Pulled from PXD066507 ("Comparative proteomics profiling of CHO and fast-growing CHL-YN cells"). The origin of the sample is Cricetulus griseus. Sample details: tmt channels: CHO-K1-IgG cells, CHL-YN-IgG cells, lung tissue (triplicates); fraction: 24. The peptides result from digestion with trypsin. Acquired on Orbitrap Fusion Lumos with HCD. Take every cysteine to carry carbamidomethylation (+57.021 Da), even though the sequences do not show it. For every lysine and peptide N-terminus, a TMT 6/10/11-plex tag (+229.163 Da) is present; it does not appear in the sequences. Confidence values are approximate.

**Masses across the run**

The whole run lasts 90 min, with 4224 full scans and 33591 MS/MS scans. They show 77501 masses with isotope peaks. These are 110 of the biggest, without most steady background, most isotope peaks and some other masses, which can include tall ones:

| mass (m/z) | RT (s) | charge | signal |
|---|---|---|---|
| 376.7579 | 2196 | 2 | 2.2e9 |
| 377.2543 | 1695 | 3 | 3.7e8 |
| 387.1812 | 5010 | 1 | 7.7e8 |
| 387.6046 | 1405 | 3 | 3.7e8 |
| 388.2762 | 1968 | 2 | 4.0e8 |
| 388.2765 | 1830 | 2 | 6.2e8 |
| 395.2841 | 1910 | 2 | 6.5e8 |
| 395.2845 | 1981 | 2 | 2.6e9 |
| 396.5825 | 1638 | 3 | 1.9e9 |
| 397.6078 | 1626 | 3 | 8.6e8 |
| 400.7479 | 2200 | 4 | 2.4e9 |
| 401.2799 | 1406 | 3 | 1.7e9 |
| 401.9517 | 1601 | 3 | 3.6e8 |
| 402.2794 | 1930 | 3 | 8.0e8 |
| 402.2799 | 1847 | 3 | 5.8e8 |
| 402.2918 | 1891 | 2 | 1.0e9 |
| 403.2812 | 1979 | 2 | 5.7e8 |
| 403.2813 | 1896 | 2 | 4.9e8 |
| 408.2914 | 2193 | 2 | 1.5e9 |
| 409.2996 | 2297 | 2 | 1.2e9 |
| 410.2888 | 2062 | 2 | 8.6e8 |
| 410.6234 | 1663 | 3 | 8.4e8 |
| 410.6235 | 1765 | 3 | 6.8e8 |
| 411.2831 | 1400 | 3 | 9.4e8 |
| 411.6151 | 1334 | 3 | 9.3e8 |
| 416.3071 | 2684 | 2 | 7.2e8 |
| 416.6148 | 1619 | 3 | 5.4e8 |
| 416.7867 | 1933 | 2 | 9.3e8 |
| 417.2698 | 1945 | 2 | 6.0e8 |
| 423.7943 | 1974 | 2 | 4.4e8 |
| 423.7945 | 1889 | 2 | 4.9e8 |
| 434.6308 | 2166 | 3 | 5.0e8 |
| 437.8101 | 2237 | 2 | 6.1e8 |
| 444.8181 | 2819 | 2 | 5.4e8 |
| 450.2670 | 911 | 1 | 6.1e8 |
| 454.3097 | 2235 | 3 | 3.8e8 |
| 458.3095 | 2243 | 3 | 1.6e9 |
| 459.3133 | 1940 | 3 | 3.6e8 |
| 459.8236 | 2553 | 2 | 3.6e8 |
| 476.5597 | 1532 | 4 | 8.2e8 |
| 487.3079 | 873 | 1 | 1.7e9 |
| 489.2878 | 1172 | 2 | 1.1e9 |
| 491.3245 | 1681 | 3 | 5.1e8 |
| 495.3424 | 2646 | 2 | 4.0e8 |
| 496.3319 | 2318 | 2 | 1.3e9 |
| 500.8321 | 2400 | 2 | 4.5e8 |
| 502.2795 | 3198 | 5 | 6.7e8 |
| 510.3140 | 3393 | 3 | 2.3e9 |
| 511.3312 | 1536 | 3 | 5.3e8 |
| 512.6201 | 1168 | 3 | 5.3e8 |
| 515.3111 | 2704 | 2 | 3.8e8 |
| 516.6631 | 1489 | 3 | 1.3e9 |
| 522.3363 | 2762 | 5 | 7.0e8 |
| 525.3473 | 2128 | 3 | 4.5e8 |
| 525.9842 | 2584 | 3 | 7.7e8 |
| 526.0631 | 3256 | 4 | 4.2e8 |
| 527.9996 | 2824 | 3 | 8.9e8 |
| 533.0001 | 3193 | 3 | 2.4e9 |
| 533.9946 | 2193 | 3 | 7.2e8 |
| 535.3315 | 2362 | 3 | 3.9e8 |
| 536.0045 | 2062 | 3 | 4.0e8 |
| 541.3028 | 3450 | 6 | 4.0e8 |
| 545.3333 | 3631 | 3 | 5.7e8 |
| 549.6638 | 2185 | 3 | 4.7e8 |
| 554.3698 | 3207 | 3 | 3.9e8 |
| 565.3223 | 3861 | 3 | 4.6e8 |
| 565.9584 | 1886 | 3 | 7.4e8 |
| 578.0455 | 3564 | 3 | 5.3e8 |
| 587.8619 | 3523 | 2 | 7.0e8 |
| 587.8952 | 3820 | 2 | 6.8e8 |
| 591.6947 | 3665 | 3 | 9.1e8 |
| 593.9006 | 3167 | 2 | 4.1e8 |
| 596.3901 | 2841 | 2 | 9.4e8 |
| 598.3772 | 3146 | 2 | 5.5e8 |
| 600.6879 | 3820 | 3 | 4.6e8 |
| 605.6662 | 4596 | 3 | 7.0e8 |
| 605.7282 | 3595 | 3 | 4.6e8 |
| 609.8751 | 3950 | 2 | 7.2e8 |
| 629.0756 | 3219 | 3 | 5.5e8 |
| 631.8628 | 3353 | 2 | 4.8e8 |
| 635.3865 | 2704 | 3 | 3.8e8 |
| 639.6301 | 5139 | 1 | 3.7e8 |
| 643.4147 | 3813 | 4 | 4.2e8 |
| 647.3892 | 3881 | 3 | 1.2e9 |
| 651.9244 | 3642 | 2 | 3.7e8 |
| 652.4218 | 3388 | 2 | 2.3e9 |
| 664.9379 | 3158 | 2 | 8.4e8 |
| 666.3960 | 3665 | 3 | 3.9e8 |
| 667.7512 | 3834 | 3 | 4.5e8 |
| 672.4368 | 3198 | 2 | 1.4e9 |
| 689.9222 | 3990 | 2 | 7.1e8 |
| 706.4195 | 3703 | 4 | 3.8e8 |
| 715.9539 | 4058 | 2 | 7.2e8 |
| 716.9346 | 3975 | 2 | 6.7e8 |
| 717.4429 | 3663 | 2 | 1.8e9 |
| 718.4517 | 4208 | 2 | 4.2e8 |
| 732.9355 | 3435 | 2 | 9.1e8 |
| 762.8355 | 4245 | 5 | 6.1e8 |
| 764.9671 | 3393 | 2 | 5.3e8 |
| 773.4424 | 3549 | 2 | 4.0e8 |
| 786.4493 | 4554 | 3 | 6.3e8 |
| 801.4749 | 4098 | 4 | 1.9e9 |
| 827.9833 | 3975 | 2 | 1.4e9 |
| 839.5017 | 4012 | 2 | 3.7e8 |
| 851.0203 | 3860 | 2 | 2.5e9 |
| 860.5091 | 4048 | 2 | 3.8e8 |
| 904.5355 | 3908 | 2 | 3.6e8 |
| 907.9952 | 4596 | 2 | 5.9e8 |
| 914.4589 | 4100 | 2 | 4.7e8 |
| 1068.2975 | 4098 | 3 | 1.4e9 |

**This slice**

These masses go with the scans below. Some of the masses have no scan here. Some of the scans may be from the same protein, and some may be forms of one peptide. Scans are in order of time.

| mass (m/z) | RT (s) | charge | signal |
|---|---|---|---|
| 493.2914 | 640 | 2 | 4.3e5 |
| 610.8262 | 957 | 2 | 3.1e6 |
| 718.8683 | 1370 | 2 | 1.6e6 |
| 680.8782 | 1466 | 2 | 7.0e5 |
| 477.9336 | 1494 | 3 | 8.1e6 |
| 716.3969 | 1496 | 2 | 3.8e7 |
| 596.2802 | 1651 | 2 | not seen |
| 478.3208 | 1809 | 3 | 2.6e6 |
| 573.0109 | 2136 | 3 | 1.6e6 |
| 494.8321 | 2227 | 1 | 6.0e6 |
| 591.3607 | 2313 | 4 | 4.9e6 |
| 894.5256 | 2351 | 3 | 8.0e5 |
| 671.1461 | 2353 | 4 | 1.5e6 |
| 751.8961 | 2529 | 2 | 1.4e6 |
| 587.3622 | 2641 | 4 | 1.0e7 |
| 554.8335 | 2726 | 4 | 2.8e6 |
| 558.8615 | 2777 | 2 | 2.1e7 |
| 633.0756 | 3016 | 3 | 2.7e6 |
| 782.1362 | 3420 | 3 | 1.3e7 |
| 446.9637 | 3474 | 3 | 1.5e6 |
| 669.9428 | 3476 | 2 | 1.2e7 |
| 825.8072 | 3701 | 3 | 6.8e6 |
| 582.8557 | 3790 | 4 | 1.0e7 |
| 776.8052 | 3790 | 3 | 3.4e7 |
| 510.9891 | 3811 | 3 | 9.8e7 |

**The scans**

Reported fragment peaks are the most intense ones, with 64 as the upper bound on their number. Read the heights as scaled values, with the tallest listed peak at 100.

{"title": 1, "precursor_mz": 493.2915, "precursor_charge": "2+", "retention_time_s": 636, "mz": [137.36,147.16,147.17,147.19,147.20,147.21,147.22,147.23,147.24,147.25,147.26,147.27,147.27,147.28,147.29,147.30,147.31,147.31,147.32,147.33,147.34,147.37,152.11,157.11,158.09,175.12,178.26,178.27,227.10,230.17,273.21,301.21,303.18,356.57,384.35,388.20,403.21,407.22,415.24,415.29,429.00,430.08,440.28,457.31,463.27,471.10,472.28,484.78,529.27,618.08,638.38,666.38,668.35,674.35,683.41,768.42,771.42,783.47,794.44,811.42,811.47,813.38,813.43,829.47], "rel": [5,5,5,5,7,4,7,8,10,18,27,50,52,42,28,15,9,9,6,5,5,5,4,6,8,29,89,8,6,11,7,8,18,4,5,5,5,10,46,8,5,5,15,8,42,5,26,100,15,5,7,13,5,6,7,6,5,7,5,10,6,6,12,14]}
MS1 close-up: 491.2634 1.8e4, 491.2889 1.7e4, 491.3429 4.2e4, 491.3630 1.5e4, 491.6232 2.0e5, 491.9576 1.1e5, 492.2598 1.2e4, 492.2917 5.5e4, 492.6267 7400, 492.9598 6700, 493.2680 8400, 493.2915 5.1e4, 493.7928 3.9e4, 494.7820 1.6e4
Peptide: unassigned

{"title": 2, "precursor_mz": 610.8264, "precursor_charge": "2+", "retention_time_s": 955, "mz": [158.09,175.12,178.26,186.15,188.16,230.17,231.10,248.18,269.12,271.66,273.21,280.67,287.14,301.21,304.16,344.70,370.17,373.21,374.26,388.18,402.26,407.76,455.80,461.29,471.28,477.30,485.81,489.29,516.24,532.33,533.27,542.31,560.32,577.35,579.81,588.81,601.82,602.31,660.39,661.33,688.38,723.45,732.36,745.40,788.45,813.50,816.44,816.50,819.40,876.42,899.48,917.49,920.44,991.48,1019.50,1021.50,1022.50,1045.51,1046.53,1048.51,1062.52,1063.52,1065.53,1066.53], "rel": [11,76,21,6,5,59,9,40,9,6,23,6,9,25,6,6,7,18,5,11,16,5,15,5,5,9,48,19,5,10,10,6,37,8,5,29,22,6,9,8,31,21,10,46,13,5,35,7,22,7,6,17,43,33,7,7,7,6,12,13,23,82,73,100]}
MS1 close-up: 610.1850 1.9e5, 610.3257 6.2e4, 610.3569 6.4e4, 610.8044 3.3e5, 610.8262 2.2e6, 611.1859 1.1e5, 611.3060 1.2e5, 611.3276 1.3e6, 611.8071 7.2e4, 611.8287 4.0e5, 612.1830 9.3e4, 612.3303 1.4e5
Peptide: ATSAQGATER, 0.99
Peaks accounted for: {"158.09": "y1-NH3", "175.12": "y1", "230.17": "cleaved tag", "231.10": "internal TE", "273.21": "a1", "287.14": "y2-NH3", "301.21": "b1", "304.16": "y2", "374.26": "a2", "388.18": "y3-NH3", "402.26": "b2", "461.29": "a3", "471.28": "b3-H2O", "489.29": "b3", "516.24": "y5-NH3", "532.33": "a4", "533.27": "y5", "542.31": "b4-H2O", "560.32": "b4", "601.82": "precursor-H2O++", "602.31": "precursor-NH3++", "660.39": "a5", "661.33": "y6", "688.38": "b5", "732.36": "y7", "745.40": "b6", "788.45": "a7", "816.44": "b7", "819.40": "y8", "899.48": "b8-H2O", "917.49": "b8", "920.44": "y9", "1046.53": "b9"}

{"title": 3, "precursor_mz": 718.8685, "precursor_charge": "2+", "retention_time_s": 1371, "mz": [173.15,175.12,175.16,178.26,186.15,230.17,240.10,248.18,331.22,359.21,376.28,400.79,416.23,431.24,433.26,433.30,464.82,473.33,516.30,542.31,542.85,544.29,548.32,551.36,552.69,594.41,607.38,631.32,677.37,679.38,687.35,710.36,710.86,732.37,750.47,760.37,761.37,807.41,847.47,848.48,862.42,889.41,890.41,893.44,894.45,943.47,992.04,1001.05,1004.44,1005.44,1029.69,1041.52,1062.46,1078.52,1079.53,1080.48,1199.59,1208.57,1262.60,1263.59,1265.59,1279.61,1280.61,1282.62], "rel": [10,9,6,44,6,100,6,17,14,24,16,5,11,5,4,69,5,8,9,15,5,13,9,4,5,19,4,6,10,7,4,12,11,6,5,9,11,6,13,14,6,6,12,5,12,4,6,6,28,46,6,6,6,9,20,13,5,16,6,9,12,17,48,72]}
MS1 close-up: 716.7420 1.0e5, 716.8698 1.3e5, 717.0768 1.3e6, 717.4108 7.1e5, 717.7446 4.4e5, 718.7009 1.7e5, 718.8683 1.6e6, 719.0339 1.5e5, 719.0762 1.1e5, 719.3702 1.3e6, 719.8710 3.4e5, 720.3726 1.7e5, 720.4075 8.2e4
Peptide: EGQSEEDGK, 0.99
Peaks accounted for: {"230.17": "cleaved tag", "331.22": "a1", "359.21": "b1", "376.28": "y1", "416.23": "b2", "433.30": "y2", "516.30": "a3", "544.29": "b3", "548.32": "y3", "631.32": "b4", "677.37": "y4", "732.37": "a5", "760.37": "b5", "889.41": "b6", "893.44": "y6", "1004.44": "b7", "1078.52": "y8"}

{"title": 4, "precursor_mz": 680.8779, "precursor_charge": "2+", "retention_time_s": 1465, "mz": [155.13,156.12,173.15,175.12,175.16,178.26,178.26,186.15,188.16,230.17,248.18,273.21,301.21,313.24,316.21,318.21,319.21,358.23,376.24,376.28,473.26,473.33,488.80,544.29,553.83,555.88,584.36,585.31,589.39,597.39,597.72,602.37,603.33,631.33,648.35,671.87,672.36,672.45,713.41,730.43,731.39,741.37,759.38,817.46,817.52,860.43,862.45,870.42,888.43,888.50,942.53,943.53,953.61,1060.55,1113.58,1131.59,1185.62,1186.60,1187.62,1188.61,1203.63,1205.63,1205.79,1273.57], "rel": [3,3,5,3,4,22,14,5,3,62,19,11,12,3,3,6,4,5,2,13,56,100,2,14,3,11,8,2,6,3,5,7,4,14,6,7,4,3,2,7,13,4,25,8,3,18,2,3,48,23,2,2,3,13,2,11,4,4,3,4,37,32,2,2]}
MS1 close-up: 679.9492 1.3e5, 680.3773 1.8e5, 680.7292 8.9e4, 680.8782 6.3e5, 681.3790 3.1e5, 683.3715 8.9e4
Peptide: AGDASQEPK, 0.99
Peaks accounted for: {"230.17": "cleaved tag", "273.21": "a1", "301.21": "b1", "358.23": "b2", "376.28": "y1", "473.26": "b3", "473.33": "y2", "544.29": "b4", "584.36": "y3-H2O", "602.37": "y3", "603.33": "a5", "631.33": "b5", "671.87": "precursor-H2O++", "672.36": "precursor-NH3++", "713.41": "y4-NH3", "730.43": "y4", "731.39": "a6", "741.37": "b6-H2O", "759.38": "b6", "817.46": "y5", "860.43": "a7", "870.42": "b7-H2O", "888.43": "b7", "888.50": "y6", "1060.55": "y8"}

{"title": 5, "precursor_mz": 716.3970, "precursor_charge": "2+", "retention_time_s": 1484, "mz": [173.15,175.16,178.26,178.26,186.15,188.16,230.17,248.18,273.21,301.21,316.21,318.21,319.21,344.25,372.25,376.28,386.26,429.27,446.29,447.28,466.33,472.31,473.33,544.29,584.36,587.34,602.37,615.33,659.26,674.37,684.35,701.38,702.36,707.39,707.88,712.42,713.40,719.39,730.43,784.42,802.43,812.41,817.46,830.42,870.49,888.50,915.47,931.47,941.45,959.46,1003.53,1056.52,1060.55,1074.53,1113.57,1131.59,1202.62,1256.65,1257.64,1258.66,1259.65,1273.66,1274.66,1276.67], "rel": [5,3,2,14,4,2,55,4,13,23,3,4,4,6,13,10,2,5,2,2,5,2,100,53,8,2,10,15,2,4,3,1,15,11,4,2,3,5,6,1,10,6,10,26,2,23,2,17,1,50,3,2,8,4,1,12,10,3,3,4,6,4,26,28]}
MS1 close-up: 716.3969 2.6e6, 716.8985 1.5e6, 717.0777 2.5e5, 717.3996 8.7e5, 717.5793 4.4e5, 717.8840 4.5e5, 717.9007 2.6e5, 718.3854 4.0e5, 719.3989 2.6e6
Compared with scan 4, this peptide measures about 71.04 Da heavier. The peaks in common include that scan's b1, y1, y2, y3, y4, y5, y6 and y8. Moved by the same mass: that scan's b2 to 429.27 (b3 here), b3 to 544.29 (b4 here), b4 to 615.33 (b5 here), b5 to 702.36 (b6 here), b6 to 830.42 (b7 here).
Peptide: AAGDASQEPK, 0.99
Peaks accounted for: {"230.17": "cleaved tag", "273.21": "a1", "301.21": "b1", "344.25": "a2", "372.25": "b2", "376.28": "y1", "429.27": "b3", "473.33": "y2", "544.29": "b4", "584.36": "y3-H2O", "587.34": "a5", "602.37": "y3", "615.33": "b5", "674.37": "a6", "684.35": "b6-H2O", "702.36": "b6", "707.39": "precursor-H2O++", "707.88": "precursor-NH3++", "712.42": "y4-H2O", "713.40": "y4-NH3", "730.43": "y4", "802.43": "a7", "812.41": "b7-H2O", "817.46": "y5", "830.42": "b7", "870.49": "y6-H2O", "888.50": "y6", "931.47": "a8", "941.45": "b8-H2O", "959.46": "b8", "1003.53": "y7", "1056.52": "b9", "1060.55": "y8", "1113.57": "y9-H2O", "1131.59": "y9"}

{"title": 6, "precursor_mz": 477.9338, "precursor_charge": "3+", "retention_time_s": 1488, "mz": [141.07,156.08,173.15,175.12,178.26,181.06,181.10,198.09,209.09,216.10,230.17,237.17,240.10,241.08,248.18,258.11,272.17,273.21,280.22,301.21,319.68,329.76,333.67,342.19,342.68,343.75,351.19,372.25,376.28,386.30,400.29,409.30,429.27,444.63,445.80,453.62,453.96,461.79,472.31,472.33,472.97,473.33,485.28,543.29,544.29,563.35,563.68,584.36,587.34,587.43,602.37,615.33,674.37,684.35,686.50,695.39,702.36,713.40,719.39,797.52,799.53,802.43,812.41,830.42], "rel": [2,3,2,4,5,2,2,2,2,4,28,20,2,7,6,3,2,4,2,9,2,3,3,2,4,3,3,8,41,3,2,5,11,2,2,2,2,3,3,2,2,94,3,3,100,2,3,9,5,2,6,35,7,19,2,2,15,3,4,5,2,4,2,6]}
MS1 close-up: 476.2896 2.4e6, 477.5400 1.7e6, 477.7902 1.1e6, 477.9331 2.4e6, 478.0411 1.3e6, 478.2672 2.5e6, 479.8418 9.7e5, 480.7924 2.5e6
The same neutral mass as scan 5, at another charge and at about the same time. The peaks in common include scan 5's b3, b4, b5, b6, b7, y1, y2 and y3.
Peptide: AAGDASQEPK, 0.99
Peaks accounted for: {"198.09": "internal SQ-H2O", "216.10": "internal SQ", "230.17": "cleaved tag", "237.17": "y2++", "240.10": "internal QE-H2O", "258.11": "internal QE", "273.21": "a1", "301.21": "b1", "372.25": "b2", "376.28": "y1", "429.27": "b3", "473.33": "y2", "544.29": "b4", "584.36": "y3-H2O", "587.34": "a5", "602.37": "y3", "615.33": "b5", "674.37": "a6", "684.35": "b6-H2O", "702.36": "b6", "713.40": "y4-NH3", "802.43": "a7", "812.41": "b7-H2O", "830.42": "b7"}

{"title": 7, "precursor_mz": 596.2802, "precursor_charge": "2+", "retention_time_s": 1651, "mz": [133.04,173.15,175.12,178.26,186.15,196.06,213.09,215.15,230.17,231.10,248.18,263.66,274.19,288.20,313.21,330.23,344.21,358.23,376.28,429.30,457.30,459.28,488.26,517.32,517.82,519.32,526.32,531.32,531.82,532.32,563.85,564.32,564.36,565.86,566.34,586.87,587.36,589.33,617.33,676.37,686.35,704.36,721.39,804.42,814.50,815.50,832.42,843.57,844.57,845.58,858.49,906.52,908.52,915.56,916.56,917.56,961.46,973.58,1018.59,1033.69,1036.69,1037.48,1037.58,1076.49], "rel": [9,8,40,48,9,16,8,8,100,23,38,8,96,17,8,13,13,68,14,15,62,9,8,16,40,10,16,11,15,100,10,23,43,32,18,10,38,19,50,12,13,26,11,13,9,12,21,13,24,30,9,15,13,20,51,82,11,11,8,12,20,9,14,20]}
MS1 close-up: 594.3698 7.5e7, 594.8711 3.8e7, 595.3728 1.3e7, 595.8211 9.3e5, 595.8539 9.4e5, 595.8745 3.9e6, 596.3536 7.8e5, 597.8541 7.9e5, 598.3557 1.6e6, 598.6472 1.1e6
Peptide: QVCSQEDP, 0.99
Peaks accounted for: {"133.04": "Imm-C(cam)", "213.09": "y2-H2O", "230.17": "cleaved tag", "231.10": "y2", "330.23": "a1", "358.23": "b1", "429.30": "a2", "457.30": "b2", "589.33": "a3", "617.33": "b3", "676.37": "a4", "686.35": "b4-H2O", "704.36": "b4", "804.42": "a5", "832.42": "b5", "961.46": "b6", "1076.49": "b7"}

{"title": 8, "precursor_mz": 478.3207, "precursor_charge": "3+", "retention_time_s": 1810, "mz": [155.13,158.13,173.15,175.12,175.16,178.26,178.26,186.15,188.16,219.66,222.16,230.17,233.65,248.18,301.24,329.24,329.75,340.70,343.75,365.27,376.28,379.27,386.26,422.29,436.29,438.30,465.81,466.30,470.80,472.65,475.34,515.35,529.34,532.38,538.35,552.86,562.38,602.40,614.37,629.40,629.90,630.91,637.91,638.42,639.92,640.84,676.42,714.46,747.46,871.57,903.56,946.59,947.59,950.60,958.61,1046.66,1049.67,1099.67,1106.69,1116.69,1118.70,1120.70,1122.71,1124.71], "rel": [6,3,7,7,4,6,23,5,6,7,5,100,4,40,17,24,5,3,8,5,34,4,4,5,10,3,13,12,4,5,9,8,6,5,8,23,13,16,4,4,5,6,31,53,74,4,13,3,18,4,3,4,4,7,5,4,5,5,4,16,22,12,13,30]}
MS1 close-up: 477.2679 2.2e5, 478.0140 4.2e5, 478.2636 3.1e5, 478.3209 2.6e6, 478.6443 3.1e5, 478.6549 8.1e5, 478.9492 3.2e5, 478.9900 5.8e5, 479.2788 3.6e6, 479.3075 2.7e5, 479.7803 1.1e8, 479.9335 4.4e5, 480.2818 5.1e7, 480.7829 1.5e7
Peptide: VKANSVK, 0.99
Peaks accounted for: {"230.17": "cleaved tag", "301.24": "a1", "329.24": "b1", "343.75": "b2++", "376.28": "y1", "379.27": "b3++", "436.29": "b4++", "470.80": "b5-H2O++", "472.65": "precursor-NH3+++", "475.34": "y2", "529.34": "b6++", "552.86": "y6++", "562.38": "y3", "676.42": "y4", "747.46": "y5", "871.57": "b4", "958.61": "b5"}

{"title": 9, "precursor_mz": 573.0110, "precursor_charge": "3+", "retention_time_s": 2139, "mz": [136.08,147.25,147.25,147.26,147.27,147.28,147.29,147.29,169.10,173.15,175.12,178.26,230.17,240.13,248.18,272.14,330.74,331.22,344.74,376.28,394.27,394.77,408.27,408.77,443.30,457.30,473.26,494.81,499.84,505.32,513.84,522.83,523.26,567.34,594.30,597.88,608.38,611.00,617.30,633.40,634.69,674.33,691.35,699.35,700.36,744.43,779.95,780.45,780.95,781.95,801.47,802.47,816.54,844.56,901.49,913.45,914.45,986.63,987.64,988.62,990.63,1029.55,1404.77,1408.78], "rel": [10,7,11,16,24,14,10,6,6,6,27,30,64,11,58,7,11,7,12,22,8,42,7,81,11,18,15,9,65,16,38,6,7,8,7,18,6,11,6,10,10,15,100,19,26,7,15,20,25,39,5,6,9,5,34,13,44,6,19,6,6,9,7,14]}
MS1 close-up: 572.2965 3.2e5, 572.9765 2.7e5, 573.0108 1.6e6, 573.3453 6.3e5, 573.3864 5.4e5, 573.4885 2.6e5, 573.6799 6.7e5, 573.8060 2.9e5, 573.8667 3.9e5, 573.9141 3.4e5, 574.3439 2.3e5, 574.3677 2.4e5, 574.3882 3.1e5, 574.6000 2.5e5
Peptide: TKQPIPAAYNR, 0.99
Peaks accounted for: {"136.08": "Imm-Y", "175.12": "y1", "230.17": "cleaved tag", "240.13": "internal PAA", "272.14": "y2-NH3", "331.22": "b1", "344.74": "b2++", "408.77": "b3++", "457.30": "b4++", "513.84": "b5++", "523.26": "y4", "567.34": "precursor-NH3+++", "594.30": "y5", "597.88": "b7++", "633.40": "b8++", "674.33": "y6-NH3", "691.35": "y6", "816.54": "b3", "901.49": "y8", "1029.55": "y9"}

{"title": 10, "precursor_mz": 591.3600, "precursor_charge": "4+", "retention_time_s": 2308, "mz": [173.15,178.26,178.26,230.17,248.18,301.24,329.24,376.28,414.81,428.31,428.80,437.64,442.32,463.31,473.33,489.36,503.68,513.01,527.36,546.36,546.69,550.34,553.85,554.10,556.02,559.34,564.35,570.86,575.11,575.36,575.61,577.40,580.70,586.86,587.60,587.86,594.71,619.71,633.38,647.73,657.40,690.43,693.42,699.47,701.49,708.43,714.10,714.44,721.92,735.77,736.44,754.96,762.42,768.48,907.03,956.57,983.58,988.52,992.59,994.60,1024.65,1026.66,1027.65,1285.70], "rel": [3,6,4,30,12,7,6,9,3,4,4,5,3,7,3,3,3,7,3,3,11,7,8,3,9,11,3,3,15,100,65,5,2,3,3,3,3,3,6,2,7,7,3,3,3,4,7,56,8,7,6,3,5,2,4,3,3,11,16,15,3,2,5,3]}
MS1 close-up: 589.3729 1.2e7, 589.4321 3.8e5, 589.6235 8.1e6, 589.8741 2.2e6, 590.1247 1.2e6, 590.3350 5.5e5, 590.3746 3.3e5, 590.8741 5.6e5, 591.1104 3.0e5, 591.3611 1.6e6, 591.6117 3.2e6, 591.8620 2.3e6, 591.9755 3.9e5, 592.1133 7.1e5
Peptide: VLGKPKPEEM(+15.99)SSK, 0.90
Peaks accounted for: {"230.17": "cleaved tag", "301.24": "a1", "329.24": "b1", "376.28": "y1", "428.80": "b4++", "437.64": "b6+++", "442.32": "b2", "463.31": "y2", "513.01": "b8+++", "550.34": "y3", "556.02": "b9+++", "575.36": "precursor-CH4SO++++", "575.61": "precursor-CH4SO++++ iso1", "586.86": "precursor-H2O++++", "633.38": "y4-CH4SO", "762.42": "y5-CH4SO", "988.52": "y7-CH4SO"}

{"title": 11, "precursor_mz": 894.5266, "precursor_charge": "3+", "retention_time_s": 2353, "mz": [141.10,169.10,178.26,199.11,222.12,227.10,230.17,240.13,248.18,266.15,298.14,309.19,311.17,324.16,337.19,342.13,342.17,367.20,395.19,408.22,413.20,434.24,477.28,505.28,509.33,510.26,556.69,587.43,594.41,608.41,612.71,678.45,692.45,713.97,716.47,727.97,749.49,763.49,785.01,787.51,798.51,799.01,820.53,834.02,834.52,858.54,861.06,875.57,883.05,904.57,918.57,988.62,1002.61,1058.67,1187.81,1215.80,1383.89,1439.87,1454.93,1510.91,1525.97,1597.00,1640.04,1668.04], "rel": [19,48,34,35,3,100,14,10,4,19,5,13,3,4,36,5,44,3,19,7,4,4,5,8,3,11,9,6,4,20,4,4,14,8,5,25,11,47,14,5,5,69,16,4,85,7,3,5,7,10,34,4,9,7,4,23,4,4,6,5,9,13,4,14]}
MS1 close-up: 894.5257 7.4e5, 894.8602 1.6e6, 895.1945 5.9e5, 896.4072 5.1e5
Peptide: KEAAKPAAAAAPAPAPAPAPEP, 0.99
Peaks accounted for: {"141.10": "internal PA-CO", "169.10": "internal PA", "227.10": "y2-H2O", "230.17": "cleaved tag", "240.13": "internal PAA", "266.15": "internal PAP", "298.14": "internal APE", "311.17": "internal PAAA", "324.16": "y3-H2O", "337.19": "internal APAP", "342.17": "y3", "395.19": "y4-H2O", "413.20": "y4", "434.24": "internal PAPAP", "505.28": "internal PAPAPA", "510.26": "y5", "587.43": "b1", "608.41": "b5++", "692.45": "b7++", "716.47": "b2", "727.97": "b8++", "763.49": "b9++", "787.51": "b3", "799.01": "b10++", "834.52": "b11++", "858.54": "b4", "883.05": "b12++", "918.57": "b13++", "1002.61": "b15++", "1187.81": "a5", "1215.80": "b5", "1383.89": "b7", "1454.93": "b8", "1525.97": "b9", "1597.00": "b10", "1640.04": "a11", "1668.04": "b11"}

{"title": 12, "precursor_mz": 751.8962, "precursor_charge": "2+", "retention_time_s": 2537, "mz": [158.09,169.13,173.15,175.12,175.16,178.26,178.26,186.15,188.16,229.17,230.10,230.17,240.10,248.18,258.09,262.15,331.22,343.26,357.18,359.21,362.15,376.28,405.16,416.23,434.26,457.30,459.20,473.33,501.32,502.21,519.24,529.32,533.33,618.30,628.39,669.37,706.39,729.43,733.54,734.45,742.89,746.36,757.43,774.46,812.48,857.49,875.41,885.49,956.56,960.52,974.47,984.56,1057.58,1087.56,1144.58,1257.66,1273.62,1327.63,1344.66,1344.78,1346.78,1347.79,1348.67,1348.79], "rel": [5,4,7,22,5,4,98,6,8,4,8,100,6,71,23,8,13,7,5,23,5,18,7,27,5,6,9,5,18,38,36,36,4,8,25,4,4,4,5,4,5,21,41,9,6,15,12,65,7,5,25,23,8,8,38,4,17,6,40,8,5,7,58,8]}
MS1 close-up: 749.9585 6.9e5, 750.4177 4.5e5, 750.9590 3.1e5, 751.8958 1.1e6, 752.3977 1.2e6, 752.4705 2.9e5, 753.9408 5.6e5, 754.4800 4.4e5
Peptide: EGIVEQVPCSR, 0.99
Peaks accounted for: {"158.09": "y1-NH3", "175.12": "y1", "230.10": "internal PC-CO", "230.17": "cleaved tag", "258.09": "internal PC", "262.15": "y2", "331.22": "a1", "357.18": "internal VEQ", "359.21": "b1", "405.16": "y3-NH3", "416.23": "b2", "501.32": "a3", "502.21": "y4-NH3", "519.24": "y4", "529.32": "b3", "618.30": "y5", "628.39": "b4", "729.43": "a5", "742.89": "precursor-H2O++", "746.36": "y6", "757.43": "b5", "857.49": "a6", "875.41": "y7", "885.49": "b6", "956.56": "a7", "974.47": "y8", "984.56": "b7", "1087.56": "y9", "1144.58": "y10"}

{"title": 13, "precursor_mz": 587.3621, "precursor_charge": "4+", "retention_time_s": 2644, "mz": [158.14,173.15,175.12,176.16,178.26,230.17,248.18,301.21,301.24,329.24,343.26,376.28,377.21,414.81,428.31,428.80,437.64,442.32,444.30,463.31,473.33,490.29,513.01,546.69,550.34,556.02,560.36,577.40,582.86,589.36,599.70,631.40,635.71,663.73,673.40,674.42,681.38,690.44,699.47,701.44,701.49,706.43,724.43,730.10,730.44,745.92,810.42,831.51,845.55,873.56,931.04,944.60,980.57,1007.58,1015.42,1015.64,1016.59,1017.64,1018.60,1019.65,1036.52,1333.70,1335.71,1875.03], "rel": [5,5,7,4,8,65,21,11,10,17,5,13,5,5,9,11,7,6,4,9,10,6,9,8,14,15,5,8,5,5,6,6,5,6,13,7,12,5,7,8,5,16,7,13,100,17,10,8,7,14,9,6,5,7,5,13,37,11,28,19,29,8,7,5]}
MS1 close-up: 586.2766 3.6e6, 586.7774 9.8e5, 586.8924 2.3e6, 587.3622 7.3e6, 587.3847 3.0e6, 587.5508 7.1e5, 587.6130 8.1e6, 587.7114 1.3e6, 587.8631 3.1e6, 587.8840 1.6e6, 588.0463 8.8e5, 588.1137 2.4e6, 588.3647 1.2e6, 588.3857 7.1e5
Relative to scan 10, the neutral mass is about 15.99 Da lighter. Shared peaks include scan 10's b2, b4++, b6+++, b8+++, b9+++, y1, y2 and y3.
Peptide: VLGKPKPEEMSSK, 0.99
Peaks accounted for: {"230.17": "cleaved tag", "301.24": "a1", "329.24": "b1", "376.28": "y1", "428.80": "b4++", "437.64": "b6+++", "442.32": "b2", "463.31": "y2", "513.01": "b8+++", "550.34": "y3", "556.02": "b9+++", "582.86": "precursor-H2O++++", "599.70": "b10+++", "635.71": "y11+++", "673.40": "y12+++", "681.38": "y4", "745.92": "y9++", "810.42": "y5", "1036.52": "y7"}

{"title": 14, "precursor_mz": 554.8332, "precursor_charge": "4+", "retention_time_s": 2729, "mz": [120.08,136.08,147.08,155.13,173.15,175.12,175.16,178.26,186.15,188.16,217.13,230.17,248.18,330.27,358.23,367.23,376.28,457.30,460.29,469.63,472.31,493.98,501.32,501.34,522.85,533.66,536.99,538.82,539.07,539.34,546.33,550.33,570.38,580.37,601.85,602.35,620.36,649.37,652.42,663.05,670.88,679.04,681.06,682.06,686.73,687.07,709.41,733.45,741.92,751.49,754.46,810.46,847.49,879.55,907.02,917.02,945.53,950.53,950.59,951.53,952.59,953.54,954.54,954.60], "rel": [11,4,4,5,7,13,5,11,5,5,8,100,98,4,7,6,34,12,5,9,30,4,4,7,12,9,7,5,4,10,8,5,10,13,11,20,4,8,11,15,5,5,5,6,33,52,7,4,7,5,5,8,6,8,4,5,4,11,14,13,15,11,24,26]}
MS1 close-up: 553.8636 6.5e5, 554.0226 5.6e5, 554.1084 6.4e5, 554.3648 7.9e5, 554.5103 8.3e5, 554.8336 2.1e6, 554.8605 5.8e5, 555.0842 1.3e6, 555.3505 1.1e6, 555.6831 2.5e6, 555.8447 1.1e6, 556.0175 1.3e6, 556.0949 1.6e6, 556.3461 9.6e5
Peptide: FKGKEETEGFK, 0.90
Peaks accounted for: {"120.08": "Imm-F", "230.17": "cleaved tag", "376.28": "y1", "469.63": "b6+++", "546.33": "b8+++", "550.33": "precursor-H2O++++", "580.37": "y3", "709.41": "y4", "741.92": "y9++", "754.46": "b7++", "810.46": "y5", "847.49": "b9++"}

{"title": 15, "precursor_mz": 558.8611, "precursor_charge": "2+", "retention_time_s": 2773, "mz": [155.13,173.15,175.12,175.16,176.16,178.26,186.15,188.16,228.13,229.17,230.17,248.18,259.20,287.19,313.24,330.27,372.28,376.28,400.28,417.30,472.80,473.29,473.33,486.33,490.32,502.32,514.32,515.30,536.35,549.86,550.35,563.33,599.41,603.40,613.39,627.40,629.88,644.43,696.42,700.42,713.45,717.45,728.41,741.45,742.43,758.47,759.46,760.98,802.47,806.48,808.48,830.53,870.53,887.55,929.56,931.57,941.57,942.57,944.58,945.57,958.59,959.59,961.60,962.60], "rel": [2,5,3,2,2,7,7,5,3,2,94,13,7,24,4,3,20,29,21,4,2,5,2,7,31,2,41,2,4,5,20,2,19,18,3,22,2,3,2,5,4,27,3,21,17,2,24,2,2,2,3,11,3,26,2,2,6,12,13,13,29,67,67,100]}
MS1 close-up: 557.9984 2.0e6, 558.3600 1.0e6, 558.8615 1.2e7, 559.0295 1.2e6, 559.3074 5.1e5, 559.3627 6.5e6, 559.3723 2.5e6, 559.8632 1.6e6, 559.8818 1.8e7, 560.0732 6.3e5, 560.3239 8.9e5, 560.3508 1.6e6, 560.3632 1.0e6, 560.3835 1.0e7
Peptide: GLGGLGGK, 0.50 or LGGGLGGK, 0.25
Two adjacent residues could be the other way round.
Peaks accounted for under the best match: {"228.13": "internal LGG", "230.17": "cleaved tag", "259.20": "a1", "287.19": "b1", "372.28": "a2", "376.28": "y1", "400.28": "b2", "473.29": "y3-NH3", "486.33": "a4", "490.32": "y3", "514.32": "b4", "549.86": "precursor-H2O++", "550.35": "precursor-NH3++", "599.41": "a5", "603.40": "y4", "627.40": "b5", "700.42": "y6-NH3", "713.45": "a7", "717.45": "y6", "741.45": "b7", "830.53": "y7"}

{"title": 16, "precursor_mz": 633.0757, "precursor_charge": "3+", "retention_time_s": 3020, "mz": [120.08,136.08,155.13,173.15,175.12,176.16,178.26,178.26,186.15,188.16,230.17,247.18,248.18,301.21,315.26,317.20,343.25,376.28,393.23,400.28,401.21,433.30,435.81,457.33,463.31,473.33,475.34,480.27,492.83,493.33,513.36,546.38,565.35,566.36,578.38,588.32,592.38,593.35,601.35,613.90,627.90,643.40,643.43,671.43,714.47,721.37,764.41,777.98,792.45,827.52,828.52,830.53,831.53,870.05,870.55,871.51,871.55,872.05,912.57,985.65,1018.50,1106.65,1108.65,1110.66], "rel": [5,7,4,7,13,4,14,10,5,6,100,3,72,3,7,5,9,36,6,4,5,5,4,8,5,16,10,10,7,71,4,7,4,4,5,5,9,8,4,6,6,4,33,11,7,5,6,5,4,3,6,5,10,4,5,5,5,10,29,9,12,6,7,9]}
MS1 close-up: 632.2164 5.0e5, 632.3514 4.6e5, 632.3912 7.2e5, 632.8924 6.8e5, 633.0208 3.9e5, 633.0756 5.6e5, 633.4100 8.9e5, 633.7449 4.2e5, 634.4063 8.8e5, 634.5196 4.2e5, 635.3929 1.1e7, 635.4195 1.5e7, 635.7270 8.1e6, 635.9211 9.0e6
Peptide: IGLKDPTAPAVK, 0.99
Peaks accounted for: {"230.17": "cleaved tag", "315.26": "a1", "343.25": "b1", "376.28": "y1", "400.28": "b2", "435.81": "b4++", "457.33": "y2-H2O", "475.34": "y2", "493.33": "b5++", "513.36": "b3", "546.38": "y3", "592.38": "b7++", "627.90": "b8++", "643.40": "internal GLKD", "643.43": "y4", "714.47": "y5", "777.98": "y11++", "912.57": "y7", "985.65": "b5"}

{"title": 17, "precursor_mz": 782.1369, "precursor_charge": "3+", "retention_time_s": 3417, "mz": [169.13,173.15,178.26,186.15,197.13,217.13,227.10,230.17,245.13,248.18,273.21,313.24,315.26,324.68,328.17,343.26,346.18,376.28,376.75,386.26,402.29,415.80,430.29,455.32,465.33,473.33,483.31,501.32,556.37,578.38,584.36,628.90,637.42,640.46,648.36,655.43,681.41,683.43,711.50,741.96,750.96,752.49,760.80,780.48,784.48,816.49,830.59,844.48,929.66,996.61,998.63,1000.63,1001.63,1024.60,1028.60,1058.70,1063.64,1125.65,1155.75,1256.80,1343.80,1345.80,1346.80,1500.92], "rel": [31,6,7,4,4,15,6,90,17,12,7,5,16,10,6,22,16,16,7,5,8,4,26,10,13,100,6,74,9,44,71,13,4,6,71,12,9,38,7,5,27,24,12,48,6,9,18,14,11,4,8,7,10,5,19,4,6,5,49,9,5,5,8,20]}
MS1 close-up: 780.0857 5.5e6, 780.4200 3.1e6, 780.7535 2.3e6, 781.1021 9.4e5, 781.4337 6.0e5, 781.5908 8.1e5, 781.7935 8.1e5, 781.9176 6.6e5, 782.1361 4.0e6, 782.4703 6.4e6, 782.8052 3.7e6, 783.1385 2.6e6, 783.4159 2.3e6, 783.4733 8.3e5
Peptide: LSAM(+15.99)PVPFTPEVKPK, 0.99
Peaks accounted for: {"169.13": "internal PV-CO", "197.13": "internal PV", "217.13": "internal PF-CO", "227.10": "internal PE", "230.17": "cleaved tag", "245.13": "internal PF", "315.26": "a1", "328.17": "internal PFT-H2O", "343.26": "b1", "346.18": "internal PFT", "376.28": "y1", "402.29": "a2", "415.80": "y3++", "430.29": "b2", "455.32": "y2-H2O", "465.33": "y4++", "473.33": "y2", "483.31": "b3-H2O", "501.32": "b3", "578.38": "y6++", "584.36": "b4-CH4SO", "628.90": "y7++", "648.36": "b4", "681.41": "b5-CH4SO", "683.43": "internal PEVK", "741.96": "y9-H2O++", "750.96": "y9++", "760.80": "precursor-CH4SO+++", "780.48": "b6-CH4SO", "816.49": "a6", "830.59": "y3", "844.48": "b6", "929.66": "y4", "1024.60": "b8-CH4SO", "1058.70": "y5", "1125.65": "b9-CH4SO", "1155.75": "y6", "1256.80": "y7", "1500.92": "y9"}

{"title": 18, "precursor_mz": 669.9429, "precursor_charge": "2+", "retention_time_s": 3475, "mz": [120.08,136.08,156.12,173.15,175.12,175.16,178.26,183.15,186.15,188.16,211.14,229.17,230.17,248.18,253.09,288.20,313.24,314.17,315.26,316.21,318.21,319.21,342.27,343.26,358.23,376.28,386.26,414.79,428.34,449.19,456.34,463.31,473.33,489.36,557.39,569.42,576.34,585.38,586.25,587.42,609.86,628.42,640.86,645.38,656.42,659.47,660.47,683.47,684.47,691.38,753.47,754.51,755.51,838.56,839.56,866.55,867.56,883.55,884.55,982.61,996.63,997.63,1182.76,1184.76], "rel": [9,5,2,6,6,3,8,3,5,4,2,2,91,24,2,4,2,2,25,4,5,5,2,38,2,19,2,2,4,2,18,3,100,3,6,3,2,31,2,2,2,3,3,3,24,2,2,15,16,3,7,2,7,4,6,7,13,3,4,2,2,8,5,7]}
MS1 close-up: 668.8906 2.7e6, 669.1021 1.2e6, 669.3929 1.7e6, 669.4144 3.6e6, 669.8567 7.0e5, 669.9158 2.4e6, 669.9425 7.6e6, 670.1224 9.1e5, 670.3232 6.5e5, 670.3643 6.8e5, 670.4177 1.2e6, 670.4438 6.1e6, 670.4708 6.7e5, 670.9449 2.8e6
Peptide: IIEAPIPK, 0.99
Peaks accounted for: {"183.15": "internal PI-CO", "211.14": "internal PI", "230.17": "cleaved tag", "314.17": "internal IEA", "315.26": "a1", "343.26": "b1", "376.28": "y1", "428.34": "a2", "456.34": "b2", "473.33": "y2", "557.39": "a3", "585.38": "b3", "628.42": "a4", "656.42": "b4", "683.47": "y4", "753.47": "b5", "754.51": "y5", "838.56": "a6", "866.55": "b6", "883.55": "y6", "996.63": "y7"}

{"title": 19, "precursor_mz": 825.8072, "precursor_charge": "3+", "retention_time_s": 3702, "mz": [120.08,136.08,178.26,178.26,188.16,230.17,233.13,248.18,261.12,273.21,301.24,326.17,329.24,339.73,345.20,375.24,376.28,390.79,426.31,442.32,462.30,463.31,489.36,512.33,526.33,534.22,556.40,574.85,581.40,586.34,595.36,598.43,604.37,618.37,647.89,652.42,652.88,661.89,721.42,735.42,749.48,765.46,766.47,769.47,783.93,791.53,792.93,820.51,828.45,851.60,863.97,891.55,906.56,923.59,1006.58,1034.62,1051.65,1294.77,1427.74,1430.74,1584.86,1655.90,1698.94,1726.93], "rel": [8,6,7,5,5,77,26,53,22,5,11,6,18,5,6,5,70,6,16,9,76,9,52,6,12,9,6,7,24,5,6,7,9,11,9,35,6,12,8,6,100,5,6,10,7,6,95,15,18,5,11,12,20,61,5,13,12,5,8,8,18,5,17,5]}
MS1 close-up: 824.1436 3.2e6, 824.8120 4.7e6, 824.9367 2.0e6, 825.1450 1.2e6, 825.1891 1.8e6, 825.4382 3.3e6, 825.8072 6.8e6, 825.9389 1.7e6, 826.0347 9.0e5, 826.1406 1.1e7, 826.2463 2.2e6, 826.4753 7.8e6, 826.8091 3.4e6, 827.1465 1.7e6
Peptide: VIRPLDQPSSFDAAPYIK, 0.99
Peaks accounted for: {"120.08": "Imm-F", "136.08": "Imm-Y", "230.17": "cleaved tag", "233.13": "internal PY-CO", "261.12": "internal PY", "301.24": "a1", "326.17": "internal PLD", "329.24": "b1", "339.73": "b4-NH3++", "375.24": "y4++", "376.28": "y1", "442.32": "b2", "462.30": "b6++", "489.36": "y2", "526.33": "b7++", "534.22": "internal PSSFD", "574.85": "b8++", "581.40": "b3-NH3", "598.43": "b3", "618.37": "b9++", "652.42": "y3", "652.88": "b10-H2O++", "661.89": "b10++", "735.42": "b11++", "749.48": "y4", "783.93": "b12-H2O++", "791.53": "b5-NH3", "792.93": "b12++", "820.51": "y5", "828.45": "b13++", "863.97": "b14++", "891.55": "y6", "906.56": "b6-NH3", "923.59": "b6", "1006.58": "y7", "1034.62": "b7-NH3", "1051.65": "b7", "1584.86": "b12", "1655.90": "b13", "1698.94": "a14", "1726.93": "b14"}

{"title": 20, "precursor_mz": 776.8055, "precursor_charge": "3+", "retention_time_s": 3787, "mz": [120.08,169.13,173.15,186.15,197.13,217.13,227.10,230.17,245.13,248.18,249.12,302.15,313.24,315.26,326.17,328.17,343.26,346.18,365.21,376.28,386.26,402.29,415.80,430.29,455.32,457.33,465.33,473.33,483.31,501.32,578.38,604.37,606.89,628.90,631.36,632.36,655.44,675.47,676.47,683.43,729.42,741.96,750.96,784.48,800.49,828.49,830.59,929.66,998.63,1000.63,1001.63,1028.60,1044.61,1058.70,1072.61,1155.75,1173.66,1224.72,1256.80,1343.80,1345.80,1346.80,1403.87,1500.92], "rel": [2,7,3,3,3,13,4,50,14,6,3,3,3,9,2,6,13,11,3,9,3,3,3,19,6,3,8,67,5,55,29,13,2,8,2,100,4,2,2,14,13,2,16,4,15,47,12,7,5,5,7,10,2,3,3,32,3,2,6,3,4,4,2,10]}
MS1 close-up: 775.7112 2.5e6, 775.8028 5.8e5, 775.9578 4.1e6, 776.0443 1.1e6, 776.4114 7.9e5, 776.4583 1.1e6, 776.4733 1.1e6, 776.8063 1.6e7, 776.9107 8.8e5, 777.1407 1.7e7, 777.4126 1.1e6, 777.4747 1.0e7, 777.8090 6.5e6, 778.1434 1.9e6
Relative to scan 17, the neutral mass is about 15.99 Da lighter. Recurring here: scan 17's y4++, y5, y6, y6++, y7, y7++, y9 and y9++. Moved by the same mass: that scan's b4 to 632.36, b6 to 828.49.
Peptide: LSAMPVPFTPEVKPK, 0.99
Peaks accounted for: {"120.08": "Imm-F", "169.13": "internal PV-CO", "197.13": "internal PV", "217.13": "internal PF-CO", "227.10": "internal PE", "230.17": "cleaved tag", "245.13": "internal PF", "249.12": "internal FT", "315.26": "a1", "326.17": "internal PEV", "328.17": "internal MPV", "343.26": "b1", "346.18": "internal PFT", "376.28": "y1", "402.29": "a2", "415.80": "y3++", "430.29": "b2", "455.32": "y2-H2O", "457.33": "internal VK", "465.33": "y4++", "473.33": "y2", "483.31": "b3-H2O", "501.32": "b3", "578.38": "y6++", "604.37": "a4", "628.90": "y7++", "632.36": "b4", "683.43": "internal PEVK", "729.42": "b5", "741.96": "y9-H2O++", "750.96": "y9++", "800.49": "y10++", "828.49": "b6", "830.59": "y3", "929.66": "y4", "1044.61": "a8", "1058.70": "y5", "1072.61": "b8", "1155.75": "y6", "1173.66": "b9", "1256.80": "y7", "1403.87": "y8", "1500.92": "y9"}

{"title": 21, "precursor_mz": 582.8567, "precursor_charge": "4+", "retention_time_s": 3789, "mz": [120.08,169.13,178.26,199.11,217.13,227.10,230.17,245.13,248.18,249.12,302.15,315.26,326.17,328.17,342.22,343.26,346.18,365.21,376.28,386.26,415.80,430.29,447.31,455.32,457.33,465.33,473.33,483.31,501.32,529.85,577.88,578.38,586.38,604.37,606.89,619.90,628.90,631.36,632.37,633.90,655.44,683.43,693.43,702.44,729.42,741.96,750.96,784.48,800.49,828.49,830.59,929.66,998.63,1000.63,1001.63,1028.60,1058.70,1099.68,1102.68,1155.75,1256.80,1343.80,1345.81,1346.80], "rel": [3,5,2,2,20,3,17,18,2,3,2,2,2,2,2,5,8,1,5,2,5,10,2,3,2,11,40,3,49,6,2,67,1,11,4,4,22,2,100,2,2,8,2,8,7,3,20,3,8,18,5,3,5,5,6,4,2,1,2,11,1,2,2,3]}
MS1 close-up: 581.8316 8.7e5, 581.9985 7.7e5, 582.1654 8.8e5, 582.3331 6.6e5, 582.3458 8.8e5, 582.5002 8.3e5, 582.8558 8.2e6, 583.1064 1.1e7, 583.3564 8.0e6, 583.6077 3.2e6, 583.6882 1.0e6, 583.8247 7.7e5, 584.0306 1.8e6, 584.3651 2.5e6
The same neutral mass as scan 20, in a different charge state and at about the same time. Shared peaks include scan 20's y4++, y5, y6, y6++, y7, y7++, y9++ and y10++.
Peptide: LSAMPVPFTPEVKPK, 0.99
Peaks accounted for: {"120.08": "Imm-F", "199.11": "internal TP", "217.13": "internal PF-CO", "227.10": "internal PE", "230.17": "cleaved tag", "245.13": "internal PF", "249.12": "internal FT", "315.26": "a1", "326.17": "internal PEV", "328.17": "internal MPV", "343.26": "b1", "346.18": "internal PFT", "376.28": "y1", "415.80": "y3++", "430.29": "b2", "455.32": "y2-H2O", "457.33": "internal VK", "465.33": "y4++", "473.33": "y2", "483.31": "b3-H2O", "501.32": "b3", "529.85": "y5++", "578.38": "y6++", "586.38": "internal EVK", "604.37": "a4", "619.90": "y7-H2O++", "628.90": "y7++", "632.37": "b4", "683.43": "internal PEVK", "693.43": "y8-H2O++", "702.44": "y8++", "729.42": "b5", "741.96": "y9-H2O++", "750.96": "y9++", "800.49": "y10++", "828.49": "b6", "830.59": "y3", "929.66": "y4", "1058.70": "y5", "1155.75": "y6", "1256.80": "y7"}

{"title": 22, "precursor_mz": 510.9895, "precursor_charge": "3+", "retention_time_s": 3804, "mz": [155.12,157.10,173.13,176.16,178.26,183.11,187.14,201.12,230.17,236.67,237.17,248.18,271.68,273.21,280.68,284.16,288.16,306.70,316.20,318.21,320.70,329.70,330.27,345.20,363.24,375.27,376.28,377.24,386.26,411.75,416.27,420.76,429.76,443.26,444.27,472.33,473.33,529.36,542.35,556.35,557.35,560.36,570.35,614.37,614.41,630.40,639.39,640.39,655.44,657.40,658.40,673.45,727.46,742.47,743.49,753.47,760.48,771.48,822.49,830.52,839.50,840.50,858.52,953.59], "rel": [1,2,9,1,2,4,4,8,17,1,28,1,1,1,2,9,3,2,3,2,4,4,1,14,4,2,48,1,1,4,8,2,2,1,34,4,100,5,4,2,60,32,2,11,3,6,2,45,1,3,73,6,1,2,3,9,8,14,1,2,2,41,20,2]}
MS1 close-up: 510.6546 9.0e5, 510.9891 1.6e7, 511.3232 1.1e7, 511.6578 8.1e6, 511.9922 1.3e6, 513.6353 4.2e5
Peptide: VLESLSSIPK, 0.75
Peaks accounted for: {"173.13": "internal SL-CO", "183.11": "internal SL-H2O", "201.12": "internal SL", "230.17": "cleaved tag", "237.17": "y2++", "288.16": "internal SLS", "376.28": "y1", "473.33": "y2", "630.40": "a4", "640.39": "b4-H2O", "655.44": "y4-H2O", "658.40": "b4", "673.45": "y4", "742.47": "y5-H2O", "743.49": "a5", "753.47": "b5-H2O", "760.48": "y5", "771.48": "b5", "830.52": "a6", "840.50": "b6-H2O", "858.52": "b6"}

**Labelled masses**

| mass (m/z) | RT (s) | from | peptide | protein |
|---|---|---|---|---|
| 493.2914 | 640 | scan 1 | unlabelled | - |
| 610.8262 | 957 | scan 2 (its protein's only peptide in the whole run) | ATSAQGATER | Wwc3 (rests on one peptide) |
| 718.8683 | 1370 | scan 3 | EGQSEEDGK | Hmgn5 |
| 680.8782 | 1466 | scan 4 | AGDASQEPK | Hmgn5 |
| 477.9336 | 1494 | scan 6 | AAGDASQEPK | Hmgn5 |
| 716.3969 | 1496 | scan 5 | AAGDASQEPK | Hmgn5 |
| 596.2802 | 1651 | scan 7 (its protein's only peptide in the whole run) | QVCSQEDP | Ube2c (rests on one peptide) |
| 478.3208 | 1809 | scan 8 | VKANSVK | Cand1 |
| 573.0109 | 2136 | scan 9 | TKQPIPAAYNR | Cdc73 |
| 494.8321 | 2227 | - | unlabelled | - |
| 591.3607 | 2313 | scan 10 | VLGKPKPEEM(+15.99)SSK | Integrin beta (G3HGD1) |
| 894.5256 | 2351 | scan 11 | KEAAKPAAAAAPAPAPAPAPEP | Integrin beta (G3HGD1) |
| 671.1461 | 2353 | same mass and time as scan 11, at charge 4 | KEAAKPAAAAAPAPAPAPAPEP | Integrin beta (G3HGD1) |
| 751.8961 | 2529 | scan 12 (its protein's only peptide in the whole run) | EGIVEQVPCSR | Chm (rests on one peptide) |
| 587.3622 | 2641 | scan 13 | VLGKPKPEEMSSK | Integrin beta (G3HGD1) |
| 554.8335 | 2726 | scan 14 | FKGKEETEGFK | Cdc73 |
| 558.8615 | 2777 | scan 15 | GLGGLGGK (only a guess) | - |
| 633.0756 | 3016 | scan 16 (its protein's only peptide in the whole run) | IGLKDPTAPAVK | Syne2 (rests on one peptide) |
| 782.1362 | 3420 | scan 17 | LSAM(+15.99)PVPFTPEVKPK | Hmgn5 |
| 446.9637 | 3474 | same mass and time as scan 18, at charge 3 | IIEAPIPK | Hmgn5 |
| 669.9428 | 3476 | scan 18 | IIEAPIPK | Hmgn5 |
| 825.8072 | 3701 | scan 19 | VIRPLDQPSSFDAAPYIK | Cand1 |
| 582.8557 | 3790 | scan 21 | LSAMPVPFTPEVKPK | Hmgn5 |
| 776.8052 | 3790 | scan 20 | LSAMPVPFTPEVKPK | Hmgn5 |
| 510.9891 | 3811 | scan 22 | VLESLSSIPK (uncertain) | - |

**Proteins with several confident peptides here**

- Scans 3, 4, 5, 6, 17, 18, 20 and 21: 5 peptides of High-mobility group nucleosome binding domain 5 (Hmgn5, G3I1P6). These scans cover residues 6-15, 21-35, 85-92 and 235-243 of its 297 residues.
- Scans 8 and 19: 2 peptides of Cullin-associated NEDD8-dissociated protein 1 isoform X2 (Cand1, A0A9J7F529). These scans cover residues 549-566 and 1157-1163 of its 1230 residues.
- Scans 9 and 14: 2 peptides of Parafibromin (Cdc73, A0A8C2N0A2). These scans cover residues 282-292 and 298-308 of its 531 residues.
- Scans 10, 11 and 13: 2 peptides of Integrin beta (I79_009655, G3HGD1). These scans cover residues 10-31 and 122-134 of its 975 residues.